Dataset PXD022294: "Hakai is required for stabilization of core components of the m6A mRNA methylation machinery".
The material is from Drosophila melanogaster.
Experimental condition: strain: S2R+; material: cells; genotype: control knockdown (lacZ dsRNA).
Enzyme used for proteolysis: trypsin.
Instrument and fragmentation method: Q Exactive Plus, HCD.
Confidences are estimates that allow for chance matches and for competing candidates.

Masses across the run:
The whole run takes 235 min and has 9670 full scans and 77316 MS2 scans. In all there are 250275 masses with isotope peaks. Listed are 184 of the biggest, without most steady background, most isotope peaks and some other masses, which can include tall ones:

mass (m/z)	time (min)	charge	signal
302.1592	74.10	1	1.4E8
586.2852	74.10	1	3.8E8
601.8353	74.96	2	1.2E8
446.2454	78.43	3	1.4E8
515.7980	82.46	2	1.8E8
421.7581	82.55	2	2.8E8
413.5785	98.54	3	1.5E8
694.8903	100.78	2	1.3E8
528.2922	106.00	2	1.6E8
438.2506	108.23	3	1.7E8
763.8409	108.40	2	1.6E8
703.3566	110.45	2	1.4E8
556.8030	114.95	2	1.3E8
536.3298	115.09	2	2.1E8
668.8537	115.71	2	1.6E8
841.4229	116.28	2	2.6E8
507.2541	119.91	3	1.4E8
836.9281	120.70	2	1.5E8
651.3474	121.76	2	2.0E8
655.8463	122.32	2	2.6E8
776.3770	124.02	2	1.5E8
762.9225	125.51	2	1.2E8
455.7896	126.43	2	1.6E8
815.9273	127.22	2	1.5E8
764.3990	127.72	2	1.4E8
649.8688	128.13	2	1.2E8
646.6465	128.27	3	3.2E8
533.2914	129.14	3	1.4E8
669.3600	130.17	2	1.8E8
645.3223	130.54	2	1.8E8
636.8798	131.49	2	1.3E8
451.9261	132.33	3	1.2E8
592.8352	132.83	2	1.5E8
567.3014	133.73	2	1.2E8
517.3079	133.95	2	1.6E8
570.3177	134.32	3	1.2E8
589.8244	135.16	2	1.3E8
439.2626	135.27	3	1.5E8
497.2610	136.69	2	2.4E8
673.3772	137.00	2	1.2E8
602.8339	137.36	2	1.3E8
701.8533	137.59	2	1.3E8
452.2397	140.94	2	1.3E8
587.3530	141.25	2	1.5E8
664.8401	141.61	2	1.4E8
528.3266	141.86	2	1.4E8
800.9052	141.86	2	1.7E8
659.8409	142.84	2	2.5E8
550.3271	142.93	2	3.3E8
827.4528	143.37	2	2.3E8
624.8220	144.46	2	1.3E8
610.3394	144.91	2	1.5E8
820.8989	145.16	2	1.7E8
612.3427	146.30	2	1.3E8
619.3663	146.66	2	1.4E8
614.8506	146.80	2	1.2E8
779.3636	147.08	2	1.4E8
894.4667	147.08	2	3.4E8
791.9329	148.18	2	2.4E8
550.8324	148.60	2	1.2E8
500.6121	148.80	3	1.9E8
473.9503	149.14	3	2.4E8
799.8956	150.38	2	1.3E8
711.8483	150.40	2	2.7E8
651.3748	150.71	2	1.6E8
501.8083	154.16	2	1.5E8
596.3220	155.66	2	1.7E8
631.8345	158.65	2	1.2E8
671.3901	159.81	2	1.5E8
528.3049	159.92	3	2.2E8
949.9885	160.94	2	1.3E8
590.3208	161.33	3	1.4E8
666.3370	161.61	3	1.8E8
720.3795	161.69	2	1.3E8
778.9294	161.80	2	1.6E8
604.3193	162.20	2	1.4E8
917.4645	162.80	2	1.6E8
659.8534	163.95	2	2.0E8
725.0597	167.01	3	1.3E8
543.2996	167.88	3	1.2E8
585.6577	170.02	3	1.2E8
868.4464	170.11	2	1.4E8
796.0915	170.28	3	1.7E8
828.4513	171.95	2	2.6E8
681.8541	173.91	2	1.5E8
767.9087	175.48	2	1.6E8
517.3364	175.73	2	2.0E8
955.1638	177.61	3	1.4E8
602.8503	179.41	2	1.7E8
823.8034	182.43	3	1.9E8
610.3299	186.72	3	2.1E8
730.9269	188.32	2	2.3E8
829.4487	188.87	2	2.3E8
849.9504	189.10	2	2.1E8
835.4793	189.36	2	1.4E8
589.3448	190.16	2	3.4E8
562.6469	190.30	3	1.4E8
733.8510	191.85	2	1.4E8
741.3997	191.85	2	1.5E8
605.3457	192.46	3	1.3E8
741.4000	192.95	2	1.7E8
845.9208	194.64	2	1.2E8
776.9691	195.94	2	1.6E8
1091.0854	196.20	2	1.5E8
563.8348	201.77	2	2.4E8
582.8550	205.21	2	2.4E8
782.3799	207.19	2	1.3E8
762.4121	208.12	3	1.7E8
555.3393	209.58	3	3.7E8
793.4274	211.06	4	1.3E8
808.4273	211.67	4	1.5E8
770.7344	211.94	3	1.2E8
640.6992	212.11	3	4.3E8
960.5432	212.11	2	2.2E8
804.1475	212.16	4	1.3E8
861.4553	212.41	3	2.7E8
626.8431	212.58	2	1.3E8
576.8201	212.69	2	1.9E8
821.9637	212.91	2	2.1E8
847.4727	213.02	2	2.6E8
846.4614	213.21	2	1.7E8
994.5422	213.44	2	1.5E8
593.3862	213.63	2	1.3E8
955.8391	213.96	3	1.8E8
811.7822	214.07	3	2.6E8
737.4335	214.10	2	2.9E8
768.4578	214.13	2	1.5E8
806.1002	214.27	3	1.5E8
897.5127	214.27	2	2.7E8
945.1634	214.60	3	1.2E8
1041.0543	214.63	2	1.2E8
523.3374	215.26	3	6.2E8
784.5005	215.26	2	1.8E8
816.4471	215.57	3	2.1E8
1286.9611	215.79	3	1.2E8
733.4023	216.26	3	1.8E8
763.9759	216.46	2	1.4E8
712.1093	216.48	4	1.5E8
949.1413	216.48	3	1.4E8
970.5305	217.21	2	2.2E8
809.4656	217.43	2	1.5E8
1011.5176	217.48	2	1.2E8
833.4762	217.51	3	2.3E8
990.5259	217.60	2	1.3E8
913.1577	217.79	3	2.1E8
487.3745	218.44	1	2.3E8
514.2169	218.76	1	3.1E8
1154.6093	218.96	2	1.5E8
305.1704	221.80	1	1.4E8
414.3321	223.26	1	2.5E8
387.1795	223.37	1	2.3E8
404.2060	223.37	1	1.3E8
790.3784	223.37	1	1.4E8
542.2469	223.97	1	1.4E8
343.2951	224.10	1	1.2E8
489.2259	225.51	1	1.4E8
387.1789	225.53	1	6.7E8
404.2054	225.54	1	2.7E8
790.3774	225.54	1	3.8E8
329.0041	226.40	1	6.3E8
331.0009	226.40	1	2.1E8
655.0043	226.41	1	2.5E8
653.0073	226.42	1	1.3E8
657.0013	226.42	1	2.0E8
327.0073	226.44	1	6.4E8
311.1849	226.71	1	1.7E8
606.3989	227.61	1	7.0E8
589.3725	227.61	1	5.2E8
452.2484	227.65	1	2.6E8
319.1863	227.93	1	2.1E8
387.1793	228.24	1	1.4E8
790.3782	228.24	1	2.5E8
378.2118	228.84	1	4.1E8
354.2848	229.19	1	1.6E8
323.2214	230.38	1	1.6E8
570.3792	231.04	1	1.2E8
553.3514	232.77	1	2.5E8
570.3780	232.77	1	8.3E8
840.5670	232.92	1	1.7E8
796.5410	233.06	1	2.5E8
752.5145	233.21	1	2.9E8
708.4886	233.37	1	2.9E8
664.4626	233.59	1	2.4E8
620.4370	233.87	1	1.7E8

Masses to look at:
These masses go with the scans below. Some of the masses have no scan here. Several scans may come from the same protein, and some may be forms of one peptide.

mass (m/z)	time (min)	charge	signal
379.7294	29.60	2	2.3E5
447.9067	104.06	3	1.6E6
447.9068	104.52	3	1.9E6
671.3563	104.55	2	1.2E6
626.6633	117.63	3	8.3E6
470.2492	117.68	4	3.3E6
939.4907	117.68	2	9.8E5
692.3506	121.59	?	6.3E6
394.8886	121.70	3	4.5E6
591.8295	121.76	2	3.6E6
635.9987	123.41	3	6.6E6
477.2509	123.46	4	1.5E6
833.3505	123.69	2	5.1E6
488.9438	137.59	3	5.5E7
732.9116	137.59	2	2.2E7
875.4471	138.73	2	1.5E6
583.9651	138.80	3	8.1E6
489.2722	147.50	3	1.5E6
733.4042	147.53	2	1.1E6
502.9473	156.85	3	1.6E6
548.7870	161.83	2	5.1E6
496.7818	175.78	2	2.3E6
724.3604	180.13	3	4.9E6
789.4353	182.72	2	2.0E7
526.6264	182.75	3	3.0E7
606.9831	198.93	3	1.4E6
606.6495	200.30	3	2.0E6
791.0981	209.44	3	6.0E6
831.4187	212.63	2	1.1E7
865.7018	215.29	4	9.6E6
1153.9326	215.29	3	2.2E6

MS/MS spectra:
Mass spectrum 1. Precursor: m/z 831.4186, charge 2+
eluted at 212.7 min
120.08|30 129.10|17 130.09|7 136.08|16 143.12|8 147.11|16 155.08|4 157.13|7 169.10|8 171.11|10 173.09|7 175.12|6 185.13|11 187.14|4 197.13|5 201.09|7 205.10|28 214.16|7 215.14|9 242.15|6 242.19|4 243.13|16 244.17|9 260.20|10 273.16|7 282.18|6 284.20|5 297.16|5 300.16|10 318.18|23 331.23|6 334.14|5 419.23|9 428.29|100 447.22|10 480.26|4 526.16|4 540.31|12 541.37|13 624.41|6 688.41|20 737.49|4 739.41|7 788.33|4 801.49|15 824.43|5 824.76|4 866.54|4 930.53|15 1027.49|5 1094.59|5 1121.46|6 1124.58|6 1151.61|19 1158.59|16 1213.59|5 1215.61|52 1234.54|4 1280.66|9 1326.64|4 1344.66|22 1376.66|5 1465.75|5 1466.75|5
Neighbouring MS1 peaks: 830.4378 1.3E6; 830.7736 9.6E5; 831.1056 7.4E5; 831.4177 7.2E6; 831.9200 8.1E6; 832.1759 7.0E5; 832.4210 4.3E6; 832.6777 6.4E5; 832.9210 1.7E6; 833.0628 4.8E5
Ranking:
1. FGLEGC(+125.05)EIM(+15.99)IPALK (prob. 99%)
Source protein: 2-oxoglutarate dehydrogenase, mitochondrial (Ogdh1, Q8IQQ0)
Peak labels:
y1: 147.11
y2: 260.20
y3: 331.23
y4: 428.29
y5: 541.37
y6: 688.41
y7: 801.49
y8: 930.53
y9: 1158.59
y10: 1215.61
y11: 1344.66
b2: 205.10
b3: 318.18
b4: 447.22
b9: 1121.46
b10: 1234.54
y1-H2O: 129.10
y1-NH3: 130.09
y2-H2O: 242.19
y6-CH4SO: 624.41
y7-CH4SO: 737.49
y8-CH4SO: 866.54
y9-CH4SO: 1094.59
y10-CH4SO: 1151.61
y11-CH4SO: 1280.66
y11-H2O: 1326.64
a4: 419.23
int(GL-CO): 143.12
int(AL-CO): 157.13
int(PA): 169.10
int(GL): 171.11
int(AL): 185.13
int(LE-CO): 215.14
int(LE): 243.13
int(IPA): 282.18
int(GLE): 300.16
imm F: 120.08

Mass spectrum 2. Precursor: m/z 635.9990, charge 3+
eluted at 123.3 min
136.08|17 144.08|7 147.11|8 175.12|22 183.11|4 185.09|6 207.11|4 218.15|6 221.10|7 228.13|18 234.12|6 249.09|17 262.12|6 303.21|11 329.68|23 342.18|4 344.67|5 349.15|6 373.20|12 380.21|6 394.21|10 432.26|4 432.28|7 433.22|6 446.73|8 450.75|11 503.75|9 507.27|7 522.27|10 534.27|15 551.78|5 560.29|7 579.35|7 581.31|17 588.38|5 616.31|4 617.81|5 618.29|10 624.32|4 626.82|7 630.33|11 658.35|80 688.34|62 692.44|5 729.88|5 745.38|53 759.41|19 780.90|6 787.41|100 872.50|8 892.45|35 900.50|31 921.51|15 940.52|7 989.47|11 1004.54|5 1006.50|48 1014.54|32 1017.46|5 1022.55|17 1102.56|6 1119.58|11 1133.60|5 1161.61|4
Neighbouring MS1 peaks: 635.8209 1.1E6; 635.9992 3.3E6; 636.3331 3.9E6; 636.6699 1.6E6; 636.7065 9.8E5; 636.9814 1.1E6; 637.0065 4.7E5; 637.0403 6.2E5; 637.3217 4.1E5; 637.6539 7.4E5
Ranking:
1. RFETPGVLNFSPEEKR (prob. 99%)
Source protein: 2-oxoglutarate dehydrogenase, mitochondrial (Ogdh1, Q8IQQ0)
Peak labels:
y1: 175.12
y2: 303.21
y3: 432.26
y5: 658.35
y5²⁺: 329.68
y6: 745.38
y6²⁺: 373.20
y7: 892.45
y7²⁺: 446.73
y8: 1006.50
y8²⁺: 503.75
y9: 1119.58
y9²⁺: 560.29
b3: 433.22
b4: 534.27
b6: 688.34
b6²⁺: 344.67
b7: 787.41
b7²⁺: 394.21
b8: 900.50
b8²⁺: 450.75
b9: 1014.54
b10: 1161.61
b10²⁺: 581.31
y8-NH3: 989.47
y9-NH3: 1102.56
y9-NH3²⁺: 551.78
b2-NH3²⁺: 144.08
b11-NH3²⁺: 616.31
a7: 759.41
a8: 872.50
precursor-NH3³⁺: 630.33
int(SP): 185.09
int(LN): 228.13
int(NF-CO): 234.12
int(NF): 262.12
int(NFS): 349.15

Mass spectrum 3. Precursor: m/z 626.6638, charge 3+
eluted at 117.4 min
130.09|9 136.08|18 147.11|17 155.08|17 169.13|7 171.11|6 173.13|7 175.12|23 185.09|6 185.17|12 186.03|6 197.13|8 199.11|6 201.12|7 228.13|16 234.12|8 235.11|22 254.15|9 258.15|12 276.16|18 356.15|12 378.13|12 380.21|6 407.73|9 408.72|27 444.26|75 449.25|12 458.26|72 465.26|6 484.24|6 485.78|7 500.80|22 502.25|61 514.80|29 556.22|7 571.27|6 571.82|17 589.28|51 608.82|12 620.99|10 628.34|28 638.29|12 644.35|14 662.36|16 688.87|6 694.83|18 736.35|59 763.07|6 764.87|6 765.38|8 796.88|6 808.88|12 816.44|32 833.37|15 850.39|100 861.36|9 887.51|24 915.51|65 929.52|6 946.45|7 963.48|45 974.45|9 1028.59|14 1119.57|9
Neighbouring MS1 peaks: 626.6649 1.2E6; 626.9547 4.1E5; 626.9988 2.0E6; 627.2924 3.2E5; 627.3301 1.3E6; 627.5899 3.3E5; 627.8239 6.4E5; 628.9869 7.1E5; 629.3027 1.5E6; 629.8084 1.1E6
Ranking:
1. KRFETPGVLNFSPEEK (prob. 99%)
Source protein: 2-oxoglutarate dehydrogenase, mitochondrial (Ogdh1, Q8IQQ0)
Peak labels:
y1: 147.11
y2: 276.16
y4: 502.25
y5: 589.28
y6: 736.35
y7: 850.39
y8: 963.48
y10: 1119.57
y11²⁺: 608.82
b5: 662.36
b6²⁺: 380.21
b7: 816.44
b7²⁺: 408.72
b8: 915.51
b8²⁺: 458.26
b9: 1028.59
b9²⁺: 514.80
b10²⁺: 571.82
b12²⁺: 688.87
y1-NH3: 130.09
y2-H2O: 258.15
y4-H2O: 484.24
y5-H2O: 571.27
y7-NH3: 833.37
y8-NH3: 946.45
b5-H2O: 644.35
b8-H2O²⁺: 449.25
a8: 887.51
precursor-NH3³⁺: 620.99
int(PG): 155.08
int(TP-CO): 171.11
int(SP): 185.09
int(TP): 199.11
int(LN): 228.13
int(FS): 235.11
int(PGV): 254.15
int(PEE): 356.15

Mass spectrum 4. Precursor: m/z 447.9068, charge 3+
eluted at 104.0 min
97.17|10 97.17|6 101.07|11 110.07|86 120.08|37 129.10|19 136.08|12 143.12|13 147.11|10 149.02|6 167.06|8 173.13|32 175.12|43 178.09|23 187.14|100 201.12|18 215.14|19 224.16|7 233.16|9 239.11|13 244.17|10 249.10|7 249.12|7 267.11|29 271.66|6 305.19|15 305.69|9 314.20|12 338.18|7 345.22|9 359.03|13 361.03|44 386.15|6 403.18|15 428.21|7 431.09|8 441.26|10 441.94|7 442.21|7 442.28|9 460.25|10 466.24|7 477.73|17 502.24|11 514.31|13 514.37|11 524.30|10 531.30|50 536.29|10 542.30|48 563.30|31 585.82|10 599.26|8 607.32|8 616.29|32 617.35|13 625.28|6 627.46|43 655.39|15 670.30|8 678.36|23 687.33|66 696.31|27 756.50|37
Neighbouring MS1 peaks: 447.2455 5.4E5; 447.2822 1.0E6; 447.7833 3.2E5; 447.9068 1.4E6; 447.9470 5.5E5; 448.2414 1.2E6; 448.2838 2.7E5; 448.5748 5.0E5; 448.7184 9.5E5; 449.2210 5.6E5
Ranking:
1. GRLNTLANVC(+125.05)R (prob. 99%)
Source protein: 2-oxoglutarate dehydrogenase, mitochondrial (Ogdh1, Q8IQQ0)
Peak labels:
y1: 175.12
y2: 403.18
y3: 502.24
y4: 616.29
y5: 687.33
b4: 441.26
b5: 542.30
b5²⁺: 271.66
b6: 655.39
y2-NH3: 386.15
y4-NH3: 599.26
y5-NH3: 670.30
b5-H2O: 524.30
a5: 514.31

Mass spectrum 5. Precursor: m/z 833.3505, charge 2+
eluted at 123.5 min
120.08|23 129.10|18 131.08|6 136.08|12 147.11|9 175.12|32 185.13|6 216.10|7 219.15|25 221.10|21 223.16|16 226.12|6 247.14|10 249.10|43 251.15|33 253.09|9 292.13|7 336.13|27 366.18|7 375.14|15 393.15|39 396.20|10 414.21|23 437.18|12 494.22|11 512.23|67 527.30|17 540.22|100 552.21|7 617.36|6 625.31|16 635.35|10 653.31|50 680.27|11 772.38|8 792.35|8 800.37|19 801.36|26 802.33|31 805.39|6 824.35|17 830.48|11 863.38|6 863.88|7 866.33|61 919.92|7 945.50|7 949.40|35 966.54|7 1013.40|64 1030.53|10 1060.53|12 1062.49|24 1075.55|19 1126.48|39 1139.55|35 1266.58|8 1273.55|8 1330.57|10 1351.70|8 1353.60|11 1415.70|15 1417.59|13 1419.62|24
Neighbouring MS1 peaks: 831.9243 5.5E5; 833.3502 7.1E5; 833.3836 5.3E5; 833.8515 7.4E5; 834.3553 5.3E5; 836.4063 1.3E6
Ranking:
1. (-17.03)-QHSGFLFGEQDM(+15.99)DR (prob. 99%)
Source protein: 2-oxoglutarate dehydrogenase, mitochondrial (Ogdh1, Q8IQQ0)
Peak labels:
y1: 175.12
y3: 437.18
y4: 552.21
y5: 680.27
y7: 866.33
y8: 1013.40
y9: 1126.48
y10: 1273.55
y11: 1330.57
y12: 1417.59
b2: 249.10
b3: 336.13
b4: 393.15
b5: 540.22
b6: 653.31
b7: 800.37
y7-CH4SO: 802.33
y8-CH4SO: 949.40
y9-CH4SO: 1062.49
y11-CH4SO: 1266.58
y12-CH4SO: 1353.60
b4-H2O: 375.14
a2: 221.10
a5: 512.23
a6: 625.31
a7: 772.38
precursor-CH4SO²⁺: 801.36
precursor-H2O²⁺: 824.35
int(SGF): 292.13
imm F: 120.08

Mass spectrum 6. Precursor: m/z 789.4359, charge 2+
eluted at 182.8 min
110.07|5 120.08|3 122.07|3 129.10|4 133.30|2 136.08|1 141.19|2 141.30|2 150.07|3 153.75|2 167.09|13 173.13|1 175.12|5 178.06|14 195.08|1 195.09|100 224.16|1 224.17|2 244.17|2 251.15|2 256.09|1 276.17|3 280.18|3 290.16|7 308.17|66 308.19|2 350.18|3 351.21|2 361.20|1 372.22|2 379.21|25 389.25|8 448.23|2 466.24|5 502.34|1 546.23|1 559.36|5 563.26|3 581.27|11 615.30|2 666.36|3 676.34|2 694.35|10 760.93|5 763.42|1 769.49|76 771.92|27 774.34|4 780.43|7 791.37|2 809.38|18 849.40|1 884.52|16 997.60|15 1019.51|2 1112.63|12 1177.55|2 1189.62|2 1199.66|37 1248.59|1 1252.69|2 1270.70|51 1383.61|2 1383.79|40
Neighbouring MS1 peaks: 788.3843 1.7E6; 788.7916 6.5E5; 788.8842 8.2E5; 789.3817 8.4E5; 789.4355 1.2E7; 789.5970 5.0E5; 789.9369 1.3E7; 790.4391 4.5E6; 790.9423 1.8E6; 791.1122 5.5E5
Ranking:
1. GHLASDLDPLGILTR (prob. 99%)
Source protein: 2-oxoglutarate dehydrogenase, mitochondrial (Ogdh1, Q8IQQ0)
Peak labels:
y1: 175.12
y2: 276.17
y3: 389.25
y4: 502.34
y5: 559.36
y7: 769.49
y8: 884.52
y9: 997.60
y10: 1112.63
y11: 1199.66
y12: 1270.70
y13: 1383.79
y14²⁺: 760.93
b2: 195.09
b3: 308.17
b4: 379.21
b5: 466.24
b6: 581.27
b7: 694.35
b8: 809.38
b10: 1019.51
b12: 1189.62
y3-NH3: 372.22
y12-H2O: 1252.69
b3-H2O: 290.16
b4-H2O: 361.20
b5-H2O: 448.23
b6-H2O: 563.26
b7-H2O: 676.34
b8-H2O: 791.37
a2: 167.09
a3: 280.18
a4: 351.21
a7: 666.36
precursor-H2O²⁺: 780.43
int(HL): 251.15
imm H: 110.07

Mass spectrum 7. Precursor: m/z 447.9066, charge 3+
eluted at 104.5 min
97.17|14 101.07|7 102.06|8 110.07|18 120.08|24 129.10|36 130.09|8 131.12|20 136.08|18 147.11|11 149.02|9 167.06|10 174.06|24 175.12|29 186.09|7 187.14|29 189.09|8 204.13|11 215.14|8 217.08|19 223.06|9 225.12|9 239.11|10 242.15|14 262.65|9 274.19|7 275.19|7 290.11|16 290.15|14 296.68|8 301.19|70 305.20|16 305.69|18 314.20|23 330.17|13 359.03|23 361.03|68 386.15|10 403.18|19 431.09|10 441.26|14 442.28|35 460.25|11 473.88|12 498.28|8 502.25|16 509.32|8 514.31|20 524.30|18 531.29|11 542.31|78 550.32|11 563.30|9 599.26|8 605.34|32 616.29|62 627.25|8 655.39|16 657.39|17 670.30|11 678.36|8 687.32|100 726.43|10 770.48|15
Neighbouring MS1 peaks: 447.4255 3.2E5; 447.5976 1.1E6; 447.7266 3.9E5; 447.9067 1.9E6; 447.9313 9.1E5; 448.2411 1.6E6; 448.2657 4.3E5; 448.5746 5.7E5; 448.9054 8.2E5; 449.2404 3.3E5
The same precursor as scan 4 and at about the same time. Recurring here: that scan's b4, b5, b6, y1, y2, y3, y4 and y5.
Ranking:
1. GRLNTLANVC(+125.05)R (prob. 99%)
Source protein: 2-oxoglutarate dehydrogenase, mitochondrial (Ogdh1, Q8IQQ0)
Peak labels:
y1: 175.12
y2: 403.18
y3: 502.25
y4: 616.29
y5: 687.32
b4: 441.26
b5: 542.31
b6: 655.39
b7: 726.43
y2-NH3: 386.15
y4-NH3: 599.26
y5-NH3: 670.30
b5-H2O: 524.30
b5-H2O²⁺: 262.65
a5: 514.31

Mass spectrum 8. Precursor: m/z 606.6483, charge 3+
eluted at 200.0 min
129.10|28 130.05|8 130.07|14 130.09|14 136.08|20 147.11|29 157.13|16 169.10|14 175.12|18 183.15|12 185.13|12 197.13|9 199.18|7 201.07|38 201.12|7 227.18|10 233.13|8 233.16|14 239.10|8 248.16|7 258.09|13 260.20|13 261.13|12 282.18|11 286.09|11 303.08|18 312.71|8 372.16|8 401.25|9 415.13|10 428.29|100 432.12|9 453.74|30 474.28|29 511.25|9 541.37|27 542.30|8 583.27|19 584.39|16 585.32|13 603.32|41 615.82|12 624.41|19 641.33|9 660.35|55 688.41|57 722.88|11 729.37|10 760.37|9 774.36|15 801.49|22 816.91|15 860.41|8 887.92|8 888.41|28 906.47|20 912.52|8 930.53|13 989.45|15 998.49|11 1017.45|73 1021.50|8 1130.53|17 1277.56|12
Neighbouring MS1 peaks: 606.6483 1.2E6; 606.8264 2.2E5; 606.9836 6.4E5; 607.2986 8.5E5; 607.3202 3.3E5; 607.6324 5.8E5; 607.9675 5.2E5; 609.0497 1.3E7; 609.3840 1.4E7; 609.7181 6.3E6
Relative to scan 1, the neutral mass is about 156.10 Da heavier. The peaks in common include scan 1's y1, y2, y4, y5, y6, y7 and y8. Moved by the same mass: that scan's b3 to 474.28 (b4 here), b4 to 603.32 (b5 here), b9 to 1277.56 (b10 here).
Ranking:
1. RFGLEGC(+125.05)EIM(+15.99)IPALK (prob. 99%)
Source protein: 2-oxoglutarate dehydrogenase, mitochondrial (Ogdh1, Q8IQQ0)
Peak labels:
y1: 147.11
y2: 260.20
y4: 428.29
y5: 541.37
y6: 688.41
y7: 801.49
y7²⁺: 401.25
y8: 930.53
y12²⁺: 729.37
b4: 474.28
b5: 603.32
b6: 660.35
b7: 888.41
b8: 1017.45
b9: 1130.53
b10: 1277.56
y1-H2O: 129.10
y1-NH3: 130.09
y6-CH4SO: 624.41
y8-H2O: 912.52
b5-H2O: 585.32
a7: 860.41
a8: 989.45
int(AL-CO): 157.13
int(PA): 169.10
int(AL): 185.13
int(IM(+15.99)-CO): 233.13
int(GC(+125.05)-CO): 258.09
int(IM(+15.99)): 261.13
int(IPA): 282.18
int(GC(+125.05)): 286.09
int(EGC(+125.05)): 415.13

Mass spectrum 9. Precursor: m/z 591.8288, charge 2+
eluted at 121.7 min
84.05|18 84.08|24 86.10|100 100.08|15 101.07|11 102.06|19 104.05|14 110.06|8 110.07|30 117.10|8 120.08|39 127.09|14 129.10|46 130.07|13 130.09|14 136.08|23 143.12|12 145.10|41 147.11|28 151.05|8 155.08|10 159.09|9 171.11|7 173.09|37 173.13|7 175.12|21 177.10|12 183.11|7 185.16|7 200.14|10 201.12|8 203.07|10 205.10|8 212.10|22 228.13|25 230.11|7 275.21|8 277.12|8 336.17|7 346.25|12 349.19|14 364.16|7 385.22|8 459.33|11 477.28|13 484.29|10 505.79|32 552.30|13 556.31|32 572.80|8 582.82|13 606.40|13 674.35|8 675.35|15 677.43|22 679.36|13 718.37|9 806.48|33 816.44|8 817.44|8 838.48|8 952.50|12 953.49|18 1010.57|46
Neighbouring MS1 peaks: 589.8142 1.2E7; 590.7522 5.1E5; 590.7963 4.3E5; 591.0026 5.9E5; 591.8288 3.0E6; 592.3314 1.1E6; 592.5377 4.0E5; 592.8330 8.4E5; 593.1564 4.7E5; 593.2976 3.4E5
Ranking:
1. ATGFEAFLAKK (prob. 99%)
Source protein: 2-oxoglutarate dehydrogenase, mitochondrial (Ogdh1, Q8IQQ0)
Peak labels:
y1: 147.11
y2: 275.21
y3: 346.25
y4: 459.33
y5: 606.40
y6: 677.43
y7: 806.48
y8²⁺: 477.28
y9: 1010.57
y9²⁺: 505.79
y10²⁺: 556.31
b2: 173.09
b3: 230.11
y1-H2O: 129.10
y1-NH3: 130.09
b2-H2O: 155.08
b3-H2O: 212.10
a2: 145.10
precursor-H2O²⁺: 582.82
int(GF-CO): 177.10
int(AK): 200.14
int(GF): 205.10
int(FE): 277.12
imm E-H2O: 84.05
imm K-NH3: 84.08
imm L/I: 86.10
imm E: 102.06
imm F: 120.08

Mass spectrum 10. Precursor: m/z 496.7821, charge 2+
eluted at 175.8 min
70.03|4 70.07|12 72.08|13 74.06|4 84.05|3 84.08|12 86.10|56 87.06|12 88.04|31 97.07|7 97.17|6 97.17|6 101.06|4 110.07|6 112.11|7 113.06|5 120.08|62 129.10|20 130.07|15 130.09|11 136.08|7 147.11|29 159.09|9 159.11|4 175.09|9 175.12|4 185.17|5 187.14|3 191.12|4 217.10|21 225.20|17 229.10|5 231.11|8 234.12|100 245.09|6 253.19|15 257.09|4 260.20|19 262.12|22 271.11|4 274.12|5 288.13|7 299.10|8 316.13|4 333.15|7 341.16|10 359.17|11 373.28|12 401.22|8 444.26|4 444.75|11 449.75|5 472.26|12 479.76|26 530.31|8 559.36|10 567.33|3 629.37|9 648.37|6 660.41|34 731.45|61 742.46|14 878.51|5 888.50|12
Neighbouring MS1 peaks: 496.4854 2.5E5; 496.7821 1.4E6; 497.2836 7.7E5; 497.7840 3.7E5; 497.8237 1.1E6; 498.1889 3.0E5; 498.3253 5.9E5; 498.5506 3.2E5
Ranking:
1. NFATWLLK (prob. 99%)
Source protein: 2-oxoglutarate dehydrogenase, mitochondrial (Ogdh1, Q8IQQ0)
Peak labels:
y1: 147.11
y2: 260.20
y3: 373.28
y4: 559.36
y5: 660.41
y6: 731.45
y7: 878.51
b2: 262.12
b3: 333.15
y1-H2O: 129.10
y1-NH3: 130.09
b2-NH3: 245.09
b3-NH3: 316.13
a1: 87.06
a2: 234.12
int(TW): 288.13
int(ATW-H2O): 341.16
int(ATW): 359.17
int(TWL): 401.22
int(ATWL): 472.26
imm T: 74.06
imm K-NH3: 84.08
imm L/I: 86.10
imm F: 120.08
imm W: 159.09

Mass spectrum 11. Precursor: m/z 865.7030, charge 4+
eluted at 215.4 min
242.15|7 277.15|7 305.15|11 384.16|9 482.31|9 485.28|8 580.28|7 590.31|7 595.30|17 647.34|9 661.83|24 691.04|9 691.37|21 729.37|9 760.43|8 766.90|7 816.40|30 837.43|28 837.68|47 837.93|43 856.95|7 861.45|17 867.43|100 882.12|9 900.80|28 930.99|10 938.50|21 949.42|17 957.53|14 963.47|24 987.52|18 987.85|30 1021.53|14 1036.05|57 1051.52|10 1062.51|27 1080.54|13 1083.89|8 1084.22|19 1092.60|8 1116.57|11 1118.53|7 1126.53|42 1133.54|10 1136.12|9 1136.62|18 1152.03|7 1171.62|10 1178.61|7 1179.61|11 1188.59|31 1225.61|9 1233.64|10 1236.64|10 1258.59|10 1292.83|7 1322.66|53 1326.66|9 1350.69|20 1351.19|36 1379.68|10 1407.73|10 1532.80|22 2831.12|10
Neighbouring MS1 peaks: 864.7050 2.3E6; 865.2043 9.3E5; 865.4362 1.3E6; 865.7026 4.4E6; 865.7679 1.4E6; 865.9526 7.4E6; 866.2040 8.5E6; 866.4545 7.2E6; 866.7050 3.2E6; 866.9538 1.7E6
Ranking:
1. LPSTTFIGGDEASLPLKEILNRLENVYC(+125.05)NK (prob. 90%)
Source protein: 2-oxoglutarate dehydrogenase, mitochondrial (Ogdh1, Q8IQQ0)
Peak labels:
y14²⁺: 930.99
y15²⁺: 987.52
y16²⁺: 1036.05
y16³⁺: 691.04
y17²⁺: 1092.60
y18²⁺: 1136.12
y19²⁺: 1171.62
y23²⁺: 1350.69
y23³⁺: 900.80
y24³⁺: 938.50
y28³⁺: 1083.89
y29⁴⁺: 837.43
b6: 647.34
b7: 760.43
b11: 1118.53
b13-H2O: 1258.59
precursor-NH3⁴⁺: 861.45
y16³⁺ M+1: 691.37
y29⁴⁺ M+1: 837.68
y29⁴⁺ M+2: 837.93
y28³⁺ M+1: 1084.22
y18²⁺ M+1: 1136.62
y23²⁺ M+1: 1351.19

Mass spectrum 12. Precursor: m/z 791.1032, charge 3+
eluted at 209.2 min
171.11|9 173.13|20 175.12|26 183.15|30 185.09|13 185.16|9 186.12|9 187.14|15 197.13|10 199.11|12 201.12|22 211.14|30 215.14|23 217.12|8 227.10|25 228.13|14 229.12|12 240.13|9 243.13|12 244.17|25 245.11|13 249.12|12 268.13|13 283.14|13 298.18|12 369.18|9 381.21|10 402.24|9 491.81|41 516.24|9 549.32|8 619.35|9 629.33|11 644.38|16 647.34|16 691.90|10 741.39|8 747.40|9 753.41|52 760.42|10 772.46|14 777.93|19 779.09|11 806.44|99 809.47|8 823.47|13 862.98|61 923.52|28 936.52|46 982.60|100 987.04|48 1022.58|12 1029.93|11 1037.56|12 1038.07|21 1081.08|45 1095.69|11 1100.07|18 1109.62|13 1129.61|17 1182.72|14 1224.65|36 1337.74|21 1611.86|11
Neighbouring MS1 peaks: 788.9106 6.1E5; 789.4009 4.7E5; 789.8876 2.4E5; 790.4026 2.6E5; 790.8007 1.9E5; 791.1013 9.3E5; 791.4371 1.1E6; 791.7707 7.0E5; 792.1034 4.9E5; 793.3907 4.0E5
Against scan 11, the neutral mass is about 1088.50 Da lighter. Shared peaks include that scan's b6 and b7. Moved by the same mass, divided by the ion's charge: that scan's y16²⁺ to 491.81 (y8²⁺ here), y23²⁺ to 806.44 (y15²⁺ here).
Ranking:
1. LPSTTFIGGDEASLPLKEILNR (prob. 99%)
Source protein: 2-oxoglutarate dehydrogenase, mitochondrial (Ogdh1, Q8IQQ0)
Peak labels:
y1: 175.12
y3: 402.24
y5: 644.38
y6: 772.46
y8: 982.60
y8²⁺: 491.81
y9: 1095.69
y10: 1182.72
y12²⁺: 691.90
y14²⁺: 777.93
y15: 1611.86
y15²⁺: 806.44
y16²⁺: 862.98
y17²⁺: 936.52
y18²⁺: 987.04
y19²⁺: 1037.56
y20²⁺: 1081.08
y21²⁺: 1129.61
y21³⁺: 753.41
b2: 211.14
b3: 298.18
b6: 647.34
b7: 760.42
b4-H2O: 381.21
b6-H2O: 629.33
a2: 183.15
a6: 619.35
int(IG): 171.11
int(SL-CO): 173.13
int(PS): 185.09
int(SL): 201.12
int(EI-CO): 215.14
int(LN): 228.13
int(EI): 243.13
int(TF): 249.12
y19²⁺ M+1: 1038.07

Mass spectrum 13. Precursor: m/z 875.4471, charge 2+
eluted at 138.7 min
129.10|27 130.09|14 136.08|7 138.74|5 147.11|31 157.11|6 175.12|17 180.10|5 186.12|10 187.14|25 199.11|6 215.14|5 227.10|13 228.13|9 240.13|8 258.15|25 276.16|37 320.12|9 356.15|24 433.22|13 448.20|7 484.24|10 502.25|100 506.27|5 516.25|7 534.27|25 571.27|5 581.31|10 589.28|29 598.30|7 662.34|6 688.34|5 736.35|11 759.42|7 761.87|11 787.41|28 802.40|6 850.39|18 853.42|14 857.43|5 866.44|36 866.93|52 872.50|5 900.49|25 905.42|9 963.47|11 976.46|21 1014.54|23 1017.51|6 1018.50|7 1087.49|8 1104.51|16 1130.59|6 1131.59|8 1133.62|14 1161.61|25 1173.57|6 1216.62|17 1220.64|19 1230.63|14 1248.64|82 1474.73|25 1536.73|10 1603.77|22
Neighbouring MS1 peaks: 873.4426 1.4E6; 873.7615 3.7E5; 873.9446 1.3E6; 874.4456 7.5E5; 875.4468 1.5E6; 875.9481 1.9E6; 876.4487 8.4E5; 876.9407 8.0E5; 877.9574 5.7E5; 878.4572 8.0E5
Relative to scan 3, the neutral mass is about 128.09 Da lighter. Recurring here: that scan's y1, y2, y4, y5, y6, y7 and y8. Shifted by that mass: that scan's b5 to 534.27 (b4 here), b7 to 688.34 (b6 here), b8 to 787.41 (b7 here), b9 to 900.49 (b8 here).
Ranking:
1. RFETPGVLNFSPEEK (prob. 99%)
Source protein: 2-oxoglutarate dehydrogenase, mitochondrial (Ogdh1, Q8IQQ0)
Peak labels:
y1: 147.11
y2: 276.16
y4: 502.25
y5: 589.28
y6: 736.35
y7: 850.39
y8: 963.47
y11: 1216.62
b3: 433.22
b4: 534.27
b6: 688.34
b7: 787.41
b8: 900.49
b9: 1014.54
b10: 1161.61
b10²⁺: 581.31
b11: 1248.64
b13: 1474.73
b14: 1603.77
y1-H2O: 129.10
y1-NH3: 130.09
y2-H2O: 258.15
y4-H2O: 484.24
y5-H2O: 571.27
b11-H2O: 1230.63
a7: 759.42
a8: 872.50
a10: 1133.62
a11: 1220.64
precursor-H2O²⁺: 866.44
precursor-NH3²⁺: 866.93
int(TP): 199.11
int(PE): 227.10
int(LN): 228.13
int(PEE): 356.15

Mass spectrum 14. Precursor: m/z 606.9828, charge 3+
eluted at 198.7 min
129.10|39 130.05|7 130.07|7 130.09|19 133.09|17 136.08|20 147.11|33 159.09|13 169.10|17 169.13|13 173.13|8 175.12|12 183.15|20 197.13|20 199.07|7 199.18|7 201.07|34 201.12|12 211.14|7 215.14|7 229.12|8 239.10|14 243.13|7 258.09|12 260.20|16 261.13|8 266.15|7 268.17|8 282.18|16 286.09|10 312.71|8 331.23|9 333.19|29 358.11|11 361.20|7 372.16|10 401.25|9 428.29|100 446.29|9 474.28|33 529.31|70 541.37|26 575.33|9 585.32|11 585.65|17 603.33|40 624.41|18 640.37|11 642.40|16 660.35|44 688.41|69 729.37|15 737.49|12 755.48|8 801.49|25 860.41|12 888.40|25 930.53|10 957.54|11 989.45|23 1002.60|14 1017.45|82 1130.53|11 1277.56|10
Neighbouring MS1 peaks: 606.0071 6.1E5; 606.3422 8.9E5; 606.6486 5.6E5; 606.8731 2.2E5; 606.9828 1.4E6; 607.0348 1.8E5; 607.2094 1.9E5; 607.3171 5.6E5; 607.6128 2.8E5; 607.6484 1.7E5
Ranking:
1. RFGLEGC(+125.05)EIM(+15.99)IPALK via the M+1 peak (prob. 99%)
Source protein: 2-oxoglutarate dehydrogenase, mitochondrial (Ogdh1, Q8IQQ0)
Peak labels:
y1: 147.11
y2: 260.20
y3: 331.23
y4: 428.29
y5: 541.37
y6: 688.41
y7: 801.49
y7²⁺: 401.25
y8: 930.53
y12²⁺: 729.37
b3: 361.20
b4: 474.28
b5: 603.33
b6: 660.35
b7: 888.40
b8: 1017.45
b9: 1130.53
b10: 1277.56
y1-H2O: 129.10
y1-NH3: 130.09
y6-CH4SO: 624.41
y7-CH4SO: 737.49
b5-H2O: 585.32
a4: 446.29
a5: 575.33
a7: 860.41
a8: 989.45
int(PA): 169.10
int(IP-CO): 183.15
int(IP): 211.14
int(LE-CO): 215.14
int(LE): 243.13
int(GC(+125.05)-CO): 258.09
int(IM(+15.99)): 261.13
int(IPA): 282.18
int(GC(+125.05)): 286.09
int(C(+125.05)E): 358.11

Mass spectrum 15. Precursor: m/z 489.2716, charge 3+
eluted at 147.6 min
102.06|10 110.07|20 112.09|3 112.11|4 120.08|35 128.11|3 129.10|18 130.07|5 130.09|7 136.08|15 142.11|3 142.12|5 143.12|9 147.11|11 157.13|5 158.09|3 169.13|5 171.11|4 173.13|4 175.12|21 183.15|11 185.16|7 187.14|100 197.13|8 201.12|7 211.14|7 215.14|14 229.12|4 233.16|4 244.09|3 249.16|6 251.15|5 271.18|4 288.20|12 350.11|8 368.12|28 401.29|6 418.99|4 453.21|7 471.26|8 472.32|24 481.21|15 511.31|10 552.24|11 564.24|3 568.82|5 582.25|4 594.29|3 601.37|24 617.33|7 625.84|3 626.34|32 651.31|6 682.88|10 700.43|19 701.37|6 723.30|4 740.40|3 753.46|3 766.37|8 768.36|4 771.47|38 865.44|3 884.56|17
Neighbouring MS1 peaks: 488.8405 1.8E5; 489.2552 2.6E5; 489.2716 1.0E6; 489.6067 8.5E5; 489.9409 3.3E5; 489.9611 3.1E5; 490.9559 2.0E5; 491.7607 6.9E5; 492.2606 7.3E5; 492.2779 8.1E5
Ranking:
1. TIDDHLAVQ(+0.98)AIIR (prob. 99%)
Source protein: 2-oxoglutarate dehydrogenase, mitochondrial (Ogdh1, Q8IQQ0)
Peak labels:
y1: 175.12
y2: 288.20
y3: 401.29
y4: 472.32
y5: 601.37
y6: 700.43
y7: 771.47
y8: 884.56
y9²⁺: 511.31
y10²⁺: 568.82
y11²⁺: 626.34
y12²⁺: 682.88
b2: 215.14
b5: 582.25
b7: 766.37
b8: 865.44
y1-NH3: 158.09
y2-NH3: 271.18
y11-H2O²⁺: 617.33
b2-H2O: 197.13
b5-H2O: 564.24
a2: 187.14
int(AV-CO): 143.12
int(AV): 171.11
int(ID-CO): 201.12
int(ID): 229.12
int(HL): 251.15
int(DDH): 368.12
int(IDDH): 481.21
imm H: 110.07
imm R-NH3: 112.09

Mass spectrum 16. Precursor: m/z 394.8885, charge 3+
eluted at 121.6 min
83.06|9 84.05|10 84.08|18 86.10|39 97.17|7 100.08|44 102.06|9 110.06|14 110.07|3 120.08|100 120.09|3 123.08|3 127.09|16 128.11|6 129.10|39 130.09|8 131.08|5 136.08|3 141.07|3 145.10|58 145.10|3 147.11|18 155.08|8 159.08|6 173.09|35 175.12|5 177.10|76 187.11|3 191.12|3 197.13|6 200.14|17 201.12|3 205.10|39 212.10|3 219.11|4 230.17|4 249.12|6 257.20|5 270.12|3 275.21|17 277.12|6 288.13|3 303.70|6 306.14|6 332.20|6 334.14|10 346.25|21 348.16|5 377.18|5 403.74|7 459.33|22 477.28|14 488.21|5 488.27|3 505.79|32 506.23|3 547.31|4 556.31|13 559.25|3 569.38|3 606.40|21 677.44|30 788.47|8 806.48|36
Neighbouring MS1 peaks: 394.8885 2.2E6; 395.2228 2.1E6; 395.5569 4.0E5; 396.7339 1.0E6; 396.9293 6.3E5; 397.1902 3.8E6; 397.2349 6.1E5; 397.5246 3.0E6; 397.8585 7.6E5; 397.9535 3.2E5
Same neutral mass as scan 9, at another charge and at about the same time. Shared peaks include scan 9's y3, y4, y5, y6, y7, y8²⁺, y9²⁺ and y10²⁺.
Ranking:
1. ATGFEAFLAKK (prob. 99%)
Source protein: 2-oxoglutarate dehydrogenase, mitochondrial (Ogdh1, Q8IQQ0)
Peak labels:
y1: 147.11
y2: 275.21
y3: 346.25
y4: 459.33
y4²⁺: 230.17
y5: 606.40
y5²⁺: 303.70
y6: 677.44
y7: 806.48
y7²⁺: 403.74
y8²⁺: 477.28
y9²⁺: 505.79
y10²⁺: 556.31
b2: 173.09
b4: 377.18
b5: 506.23
y1-H2O: 129.10
y1-NH3: 130.09
y2-H2O: 257.20
y7-H2O: 788.47
y10-H2O²⁺: 547.31
b2-H2O: 155.08
b3-H2O: 212.10
b5-H2O: 488.21
b6-H2O: 559.25
a2: 145.10
int(TG-CO): 131.08
int(TG-H2O): 141.07
int(TG): 159.08
int(GF-CO): 177.10
int(AF-CO): 191.12
int(AK): 200.14
int(GF): 205.10
int(AF): 219.11
int(FE-CO): 249.12
int(FE): 277.12
int(TGF-H2O): 288.13
int(TGF): 306.14
int(AFL): 332.20
int(GFE): 334.14
int(FEA): 348.16
imm E-H2O: 84.05
imm K-NH3: 84.08
imm L/I: 86.10
imm E: 102.06
imm F: 120.08

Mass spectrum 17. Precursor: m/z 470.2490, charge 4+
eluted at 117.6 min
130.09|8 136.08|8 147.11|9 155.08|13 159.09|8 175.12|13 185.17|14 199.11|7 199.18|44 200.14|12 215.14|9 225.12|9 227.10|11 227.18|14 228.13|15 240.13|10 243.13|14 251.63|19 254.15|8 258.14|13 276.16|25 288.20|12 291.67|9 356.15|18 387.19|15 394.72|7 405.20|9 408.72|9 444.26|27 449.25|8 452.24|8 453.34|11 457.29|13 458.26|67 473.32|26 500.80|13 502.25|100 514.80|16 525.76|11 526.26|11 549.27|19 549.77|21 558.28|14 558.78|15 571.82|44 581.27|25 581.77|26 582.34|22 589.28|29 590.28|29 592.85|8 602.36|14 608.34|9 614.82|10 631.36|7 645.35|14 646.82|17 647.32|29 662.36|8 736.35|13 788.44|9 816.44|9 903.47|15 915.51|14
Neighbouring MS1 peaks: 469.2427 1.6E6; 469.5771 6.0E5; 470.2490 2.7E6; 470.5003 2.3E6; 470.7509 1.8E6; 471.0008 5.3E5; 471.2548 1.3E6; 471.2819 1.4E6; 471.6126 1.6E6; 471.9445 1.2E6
Same neutral mass as scan 3, at another charge and at about the same time. Shared peaks include scan 3's b8²⁺, b9²⁺, b10²⁺, y1, y2, y4, y5 and y6.
Ranking:
1. KRFETPGVLNFSPEEK (prob. 99%)
Source protein: 2-oxoglutarate dehydrogenase, mitochondrial (Ogdh1, Q8IQQ0)
Peak labels:
y1: 147.11
y2: 276.16
y3: 405.20
y4: 502.25
y4²⁺: 251.63
y5: 589.28
y6: 736.35
b5: 662.36
b7: 816.44
b7²⁺: 408.72
b8: 915.51
b8²⁺: 458.26
b9²⁺: 514.80
b10²⁺: 571.82
b11²⁺: 645.35
y1-NH3: 130.09
y2-H2O: 258.14
y3-H2O: 387.19
b8-H2O²⁺: 449.25
a7: 788.44
int(PGV): 254.15
int(PEE): 356.15

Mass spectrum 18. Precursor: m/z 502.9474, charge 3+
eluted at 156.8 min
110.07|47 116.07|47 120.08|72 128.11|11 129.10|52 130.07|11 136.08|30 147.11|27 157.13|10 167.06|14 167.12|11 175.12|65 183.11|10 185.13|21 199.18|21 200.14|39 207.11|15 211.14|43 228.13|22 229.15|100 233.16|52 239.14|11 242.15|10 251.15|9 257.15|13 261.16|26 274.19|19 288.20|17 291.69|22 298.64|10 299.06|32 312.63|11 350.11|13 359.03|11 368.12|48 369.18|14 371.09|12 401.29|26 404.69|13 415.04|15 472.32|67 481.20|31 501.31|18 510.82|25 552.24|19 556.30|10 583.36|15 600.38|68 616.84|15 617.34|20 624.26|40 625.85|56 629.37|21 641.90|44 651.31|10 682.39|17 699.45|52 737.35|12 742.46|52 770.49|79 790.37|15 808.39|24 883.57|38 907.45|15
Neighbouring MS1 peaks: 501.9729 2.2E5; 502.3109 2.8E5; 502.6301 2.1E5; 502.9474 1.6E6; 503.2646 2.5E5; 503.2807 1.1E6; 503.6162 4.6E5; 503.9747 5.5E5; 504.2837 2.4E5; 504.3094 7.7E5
Relative to scan 15, the neutral mass is about 41.03 Da heavier. Shared peaks include scan 15's y1, y2, y3 and y4.
Ranking:
1. (+42.01)-TIDDHLAVQAIIR (prob. 65%)
Source protein: 2-oxoglutarate dehydrogenase, mitochondrial (Ogdh1, Q8IQQ0), if the peptide is right
Peak labels:
y1: 175.12
y2: 288.20
y3: 401.29
y4: 472.32
y5: 600.38
y6: 699.45
y7: 770.49
y8: 883.57
y9²⁺: 510.82
y11²⁺: 625.85
y12²⁺: 682.39
b2: 257.15
b5: 624.26
b5²⁺: 312.63
b6: 737.35
b6²⁺: 369.18
b7: 808.39
b7²⁺: 404.69
b8: 907.45
y5-NH3: 583.36
y11-H2O²⁺: 616.84
y11-NH3²⁺: 617.34
b2-H2O: 239.14
b7-H2O: 790.37
a1: 116.07
a2: 229.15
int(LA-CO): 157.13
int(LA): 185.13
int(VQ-CO): 200.14
int(VQ): 228.13
int(HL): 251.15
int(DDH): 368.12
int(IDDH): 481.20
imm H: 110.07

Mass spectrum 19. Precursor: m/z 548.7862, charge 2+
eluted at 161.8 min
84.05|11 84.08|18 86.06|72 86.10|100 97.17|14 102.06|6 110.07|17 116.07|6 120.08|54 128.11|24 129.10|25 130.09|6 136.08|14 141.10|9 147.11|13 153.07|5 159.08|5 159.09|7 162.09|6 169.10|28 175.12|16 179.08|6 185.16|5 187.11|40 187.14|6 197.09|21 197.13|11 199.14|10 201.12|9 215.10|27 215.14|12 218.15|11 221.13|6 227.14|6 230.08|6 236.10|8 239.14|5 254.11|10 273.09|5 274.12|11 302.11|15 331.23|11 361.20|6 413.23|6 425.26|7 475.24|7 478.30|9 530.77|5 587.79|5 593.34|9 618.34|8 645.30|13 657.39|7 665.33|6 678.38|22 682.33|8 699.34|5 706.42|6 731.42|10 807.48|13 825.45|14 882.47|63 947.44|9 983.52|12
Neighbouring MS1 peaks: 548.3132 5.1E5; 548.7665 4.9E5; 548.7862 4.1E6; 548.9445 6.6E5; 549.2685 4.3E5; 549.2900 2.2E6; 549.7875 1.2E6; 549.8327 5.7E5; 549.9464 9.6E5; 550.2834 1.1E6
Ranking:
1. (+42.01)-ATGFEAFLAK (prob. 80%)
Source protein: 2-oxoglutarate dehydrogenase, mitochondrial (Ogdh1, Q8IQQ0), if the peptide is right
Peak labels:
y1: 147.11
y2: 218.15
y3: 331.23
y4: 478.30
y6: 678.38
y7: 825.45
y7²⁺: 413.23
y8: 882.47
y9: 983.52
b2: 215.10
y1-H2O: 129.10
y1-NH3: 130.09
y2-NH3: 201.12
b2-H2O: 197.09
b3-H2O: 254.11
a1: 86.06
a2: 187.11
int(TG): 159.08
imm E-H2O: 84.05
imm K-NH3: 84.08
imm L/I: 86.10
imm E: 102.06
imm F: 120.08

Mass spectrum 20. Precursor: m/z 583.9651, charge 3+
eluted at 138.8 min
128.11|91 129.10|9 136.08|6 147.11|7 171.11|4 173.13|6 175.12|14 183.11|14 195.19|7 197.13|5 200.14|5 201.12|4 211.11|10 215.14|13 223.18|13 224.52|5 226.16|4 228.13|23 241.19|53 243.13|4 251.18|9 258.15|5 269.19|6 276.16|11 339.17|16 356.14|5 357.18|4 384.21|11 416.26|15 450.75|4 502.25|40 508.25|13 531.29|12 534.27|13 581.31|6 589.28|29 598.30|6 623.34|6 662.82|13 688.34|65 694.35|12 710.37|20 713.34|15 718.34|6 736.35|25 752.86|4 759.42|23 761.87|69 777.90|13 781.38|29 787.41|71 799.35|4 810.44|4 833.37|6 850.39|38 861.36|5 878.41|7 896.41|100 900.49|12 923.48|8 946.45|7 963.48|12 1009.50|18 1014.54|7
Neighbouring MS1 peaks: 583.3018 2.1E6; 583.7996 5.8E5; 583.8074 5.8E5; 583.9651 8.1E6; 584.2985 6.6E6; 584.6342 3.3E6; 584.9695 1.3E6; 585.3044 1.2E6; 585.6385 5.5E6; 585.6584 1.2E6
The same neutral mass as scan 13, at another charge and at about the same time. Shared peaks include scan 13's b10²⁺, y1, y2, y4, y5, y6, y7 and y8.
Ranking:
1. RFETPGVLNFSPEEK (prob. 99%)
Source protein: 2-oxoglutarate dehydrogenase, mitochondrial (Ogdh1, Q8IQQ0)
Peak labels:
y1: 147.11
y2: 276.16
y4: 502.25
y5: 589.28
y6: 736.35
y7: 850.39
y8: 963.48
b4: 534.27
b6: 688.34
b7: 787.41
b8: 900.49
b8²⁺: 450.75
b9: 1014.54
b10²⁺: 581.31
y1-H2O: 129.10
y2-H2O: 258.15
y6-H2O: 718.34
y7-NH3: 833.37
y8-NH3: 946.45
a7: 759.42
int(PEE): 356.14

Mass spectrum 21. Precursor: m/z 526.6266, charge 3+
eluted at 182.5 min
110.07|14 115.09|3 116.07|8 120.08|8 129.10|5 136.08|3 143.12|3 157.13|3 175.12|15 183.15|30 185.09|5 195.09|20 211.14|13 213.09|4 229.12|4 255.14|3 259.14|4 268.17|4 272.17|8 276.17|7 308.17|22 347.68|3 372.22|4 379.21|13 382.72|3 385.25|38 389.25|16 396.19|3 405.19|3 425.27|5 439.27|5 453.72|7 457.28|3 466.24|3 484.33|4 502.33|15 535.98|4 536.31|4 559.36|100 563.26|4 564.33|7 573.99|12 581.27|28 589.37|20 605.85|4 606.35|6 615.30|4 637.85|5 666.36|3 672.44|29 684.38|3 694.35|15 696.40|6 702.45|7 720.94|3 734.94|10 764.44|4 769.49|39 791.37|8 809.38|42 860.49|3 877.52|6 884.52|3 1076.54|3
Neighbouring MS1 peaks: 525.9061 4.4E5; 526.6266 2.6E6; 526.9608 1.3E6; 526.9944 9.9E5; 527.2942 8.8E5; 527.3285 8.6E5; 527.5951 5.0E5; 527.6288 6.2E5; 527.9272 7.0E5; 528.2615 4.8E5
Same neutral mass as scan 6, at another charge and at about the same time. The peaks in common include that scan's b8, y1, y2, y3, y4, y5, y7 and y8.
Ranking:
1. GHLASDLDPLGILTR (prob. 99%)
Source protein: 2-oxoglutarate dehydrogenase, mitochondrial (Ogdh1, Q8IQQ0)
Peak labels:
y1: 175.12
y2: 276.17
y3: 389.25
y4: 502.33
y5: 559.36
y6: 672.44
y7: 769.49
y7²⁺: 385.25
y8: 884.52
b2: 195.09
b3: 308.17
b4: 379.21
b5: 466.24
b6: 581.27
b7: 694.35
b7²⁺: 347.68
b8: 809.38
b8²⁺: 405.19
b9²⁺: 453.72
b11: 1076.54
y2-NH3: 259.14
y3-NH3: 372.22
y4-H2O: 484.33
b6-H2O: 563.26
b8-H2O: 791.37
b8-H2O²⁺: 396.19
a7: 666.36
int(PL-CO): 183.15
int(DP-CO): 185.09
int(PL): 211.14
int(DP): 213.09
int(DL): 229.12
int(PLG): 268.17
imm H: 110.07

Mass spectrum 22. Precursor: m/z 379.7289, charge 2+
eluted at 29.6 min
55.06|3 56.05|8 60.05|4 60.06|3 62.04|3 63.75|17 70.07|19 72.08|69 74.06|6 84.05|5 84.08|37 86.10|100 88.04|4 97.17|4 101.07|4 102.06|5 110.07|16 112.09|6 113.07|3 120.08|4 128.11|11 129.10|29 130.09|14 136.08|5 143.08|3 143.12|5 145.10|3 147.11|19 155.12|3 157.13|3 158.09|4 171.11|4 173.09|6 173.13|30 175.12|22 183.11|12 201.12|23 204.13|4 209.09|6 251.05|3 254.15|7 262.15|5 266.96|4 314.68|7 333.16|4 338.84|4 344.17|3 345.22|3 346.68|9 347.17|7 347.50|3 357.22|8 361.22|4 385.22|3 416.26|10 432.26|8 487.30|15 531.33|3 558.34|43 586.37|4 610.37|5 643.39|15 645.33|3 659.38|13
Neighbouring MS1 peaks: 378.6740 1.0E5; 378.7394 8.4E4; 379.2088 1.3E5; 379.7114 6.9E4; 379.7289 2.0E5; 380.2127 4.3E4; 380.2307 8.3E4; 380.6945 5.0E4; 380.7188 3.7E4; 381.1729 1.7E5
Ranking:
1. VTAAAAVR (prob. 99%)
Source protein: 2-oxoglutarate dehydrogenase, mitochondrial (Ogdh1, Q8IQQ0)
Peak labels:
y1: 175.12
y3: 345.22
y4: 416.26
y5: 487.30
y6: 558.34
y7: 659.38
b2: 201.12
y1-NH3: 158.09
b2-H2O: 183.11
b3-H2O: 254.15
a2: 173.13
imm V: 72.08
imm T: 74.06
imm R-NH3: 112.09

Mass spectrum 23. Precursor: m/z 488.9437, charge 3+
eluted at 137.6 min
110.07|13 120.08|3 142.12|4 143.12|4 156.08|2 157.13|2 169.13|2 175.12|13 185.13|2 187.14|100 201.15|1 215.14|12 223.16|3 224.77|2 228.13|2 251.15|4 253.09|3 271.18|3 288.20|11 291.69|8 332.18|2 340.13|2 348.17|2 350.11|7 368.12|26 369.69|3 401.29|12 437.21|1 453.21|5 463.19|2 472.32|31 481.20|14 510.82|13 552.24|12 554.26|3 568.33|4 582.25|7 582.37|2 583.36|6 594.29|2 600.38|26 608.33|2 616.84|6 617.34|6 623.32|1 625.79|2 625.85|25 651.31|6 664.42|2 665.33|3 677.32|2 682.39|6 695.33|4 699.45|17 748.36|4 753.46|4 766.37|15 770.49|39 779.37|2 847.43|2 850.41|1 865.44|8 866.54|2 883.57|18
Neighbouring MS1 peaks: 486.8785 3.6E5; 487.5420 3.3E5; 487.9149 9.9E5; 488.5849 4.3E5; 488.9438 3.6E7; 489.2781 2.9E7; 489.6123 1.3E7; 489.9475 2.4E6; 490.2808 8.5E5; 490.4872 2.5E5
Compared with scan 15, this peptide measures about 0.98 Da lighter. Shared peaks include scan 15's b2, b5, b7, b8, y1, y2, y3 and y4. Moved by the same mass, divided by the ion's charge: that scan's y5 to 600.38, y6 to 699.45, y7 to 770.49, y8 to 883.57, y9²⁺ to 510.82.
Ranking:
1. TIDDHLAVQAIIR (prob. 99%)
Source protein: 2-oxoglutarate dehydrogenase, mitochondrial (Ogdh1, Q8IQQ0)
Peak labels:
y1: 175.12
y2: 288.20
y3: 401.29
y3²⁺: 201.15
y4: 472.32
y5: 600.38
y6: 699.45
y7: 770.49
y8: 883.57
y9²⁺: 510.82
y10²⁺: 568.33
y11²⁺: 625.85
y12²⁺: 682.39
b2: 215.14
b5: 582.25
b6: 695.33
b6²⁺: 348.17
b7: 766.37
b8: 865.44
y2-NH3: 271.18
y5-NH3: 583.36
y7-NH3: 753.46
y8-NH3: 866.54
y11-H2O²⁺: 616.84
y11-NH3²⁺: 617.34
b6-H2O: 677.32
b7-H2O: 748.36
b8-H2O: 847.43
a2: 187.14
a5: 554.26
int(LA-CO): 157.13
int(LA): 185.13
int(HL-CO): 223.16
int(VQ): 228.13
int(HL): 251.15
int(DH): 253.09
int(DDH): 368.12
int(DHLA): 437.21
int(IDDH): 481.20
imm H: 110.07

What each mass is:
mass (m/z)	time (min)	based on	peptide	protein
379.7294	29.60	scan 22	VTAAAAVR	Ogdh1
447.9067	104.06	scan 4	GRLNTLANVC(+125.05)R	Ogdh1
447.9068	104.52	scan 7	GRLNTLANVC(+125.05)R	Ogdh1
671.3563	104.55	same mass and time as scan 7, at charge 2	GRLNTLANVC(+125.05)R	Ogdh1
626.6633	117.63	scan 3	KRFETPGVLNFSPEEK	Ogdh1
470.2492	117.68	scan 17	KRFETPGVLNFSPEEK	Ogdh1
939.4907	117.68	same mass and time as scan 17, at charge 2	KRFETPGVLNFSPEEK	Ogdh1
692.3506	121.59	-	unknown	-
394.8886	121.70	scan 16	ATGFEAFLAKK	Ogdh1
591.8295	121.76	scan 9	ATGFEAFLAKK	Ogdh1
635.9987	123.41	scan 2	RFETPGVLNFSPEEKR	Ogdh1
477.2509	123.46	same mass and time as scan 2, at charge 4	RFETPGVLNFSPEEKR	Ogdh1
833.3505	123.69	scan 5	(-17.03)-QHSGFLFGEQDM(+15.99)DR	Ogdh1
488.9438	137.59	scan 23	TIDDHLAVQAIIR	Ogdh1
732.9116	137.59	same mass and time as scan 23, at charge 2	TIDDHLAVQAIIR	Ogdh1
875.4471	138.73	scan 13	RFETPGVLNFSPEEK	Ogdh1
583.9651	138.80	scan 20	RFETPGVLNFSPEEK	Ogdh1
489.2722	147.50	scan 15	TIDDHLAVQ(+0.98)AIIR	Ogdh1
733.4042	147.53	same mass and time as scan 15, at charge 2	TIDDHLAVQ(+0.98)AIIR	Ogdh1
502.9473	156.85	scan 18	(+42.01)-TIDDHLAVQAIIR (uncertain)	Ogdh1, if the peptide is right
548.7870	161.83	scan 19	(+42.01)-ATGFEAFLAK (uncertain)	Ogdh1, if the peptide is right
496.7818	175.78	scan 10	NFATWLLK	Ogdh1
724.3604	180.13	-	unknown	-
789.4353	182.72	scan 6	GHLASDLDPLGILTR	Ogdh1
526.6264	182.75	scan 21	GHLASDLDPLGILTR	Ogdh1
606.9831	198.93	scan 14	RFGLEGC(+125.05)EIM(+15.99)IPALK via the M+1 peak	Ogdh1
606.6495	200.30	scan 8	RFGLEGC(+125.05)EIM(+15.99)IPALK	Ogdh1
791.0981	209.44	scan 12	LPSTTFIGGDEASLPLKEILNR	Ogdh1
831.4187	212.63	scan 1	FGLEGC(+125.05)EIM(+15.99)IPALK	Ogdh1
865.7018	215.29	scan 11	LPSTTFIGGDEASLPLKEILNRLENVYC(+125.05)NK	Ogdh1
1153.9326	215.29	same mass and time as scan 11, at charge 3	LPSTTFIGGDEASLPLKEILNRLENVYC(+125.05)NK	Ogdh1

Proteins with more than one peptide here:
- Scans 1, 2, 3, 4, 5, 6, 7, 8, 9, 10, 11, 12, 13, 14, 15, 16, 17, 20, 21, 22 and 23: 14 peptides of 2-oxoglutarate dehydrogenase, mitochondrial (Ogdh1, Q8IQQ0). These scans cover residues 19-26, 36-43, 123-135, 141-155, 175-188, 192-221, 240-256, 265-275, 281-295 and 317-327 of its 1017 residues. Scans 18 and 19 may belong here too.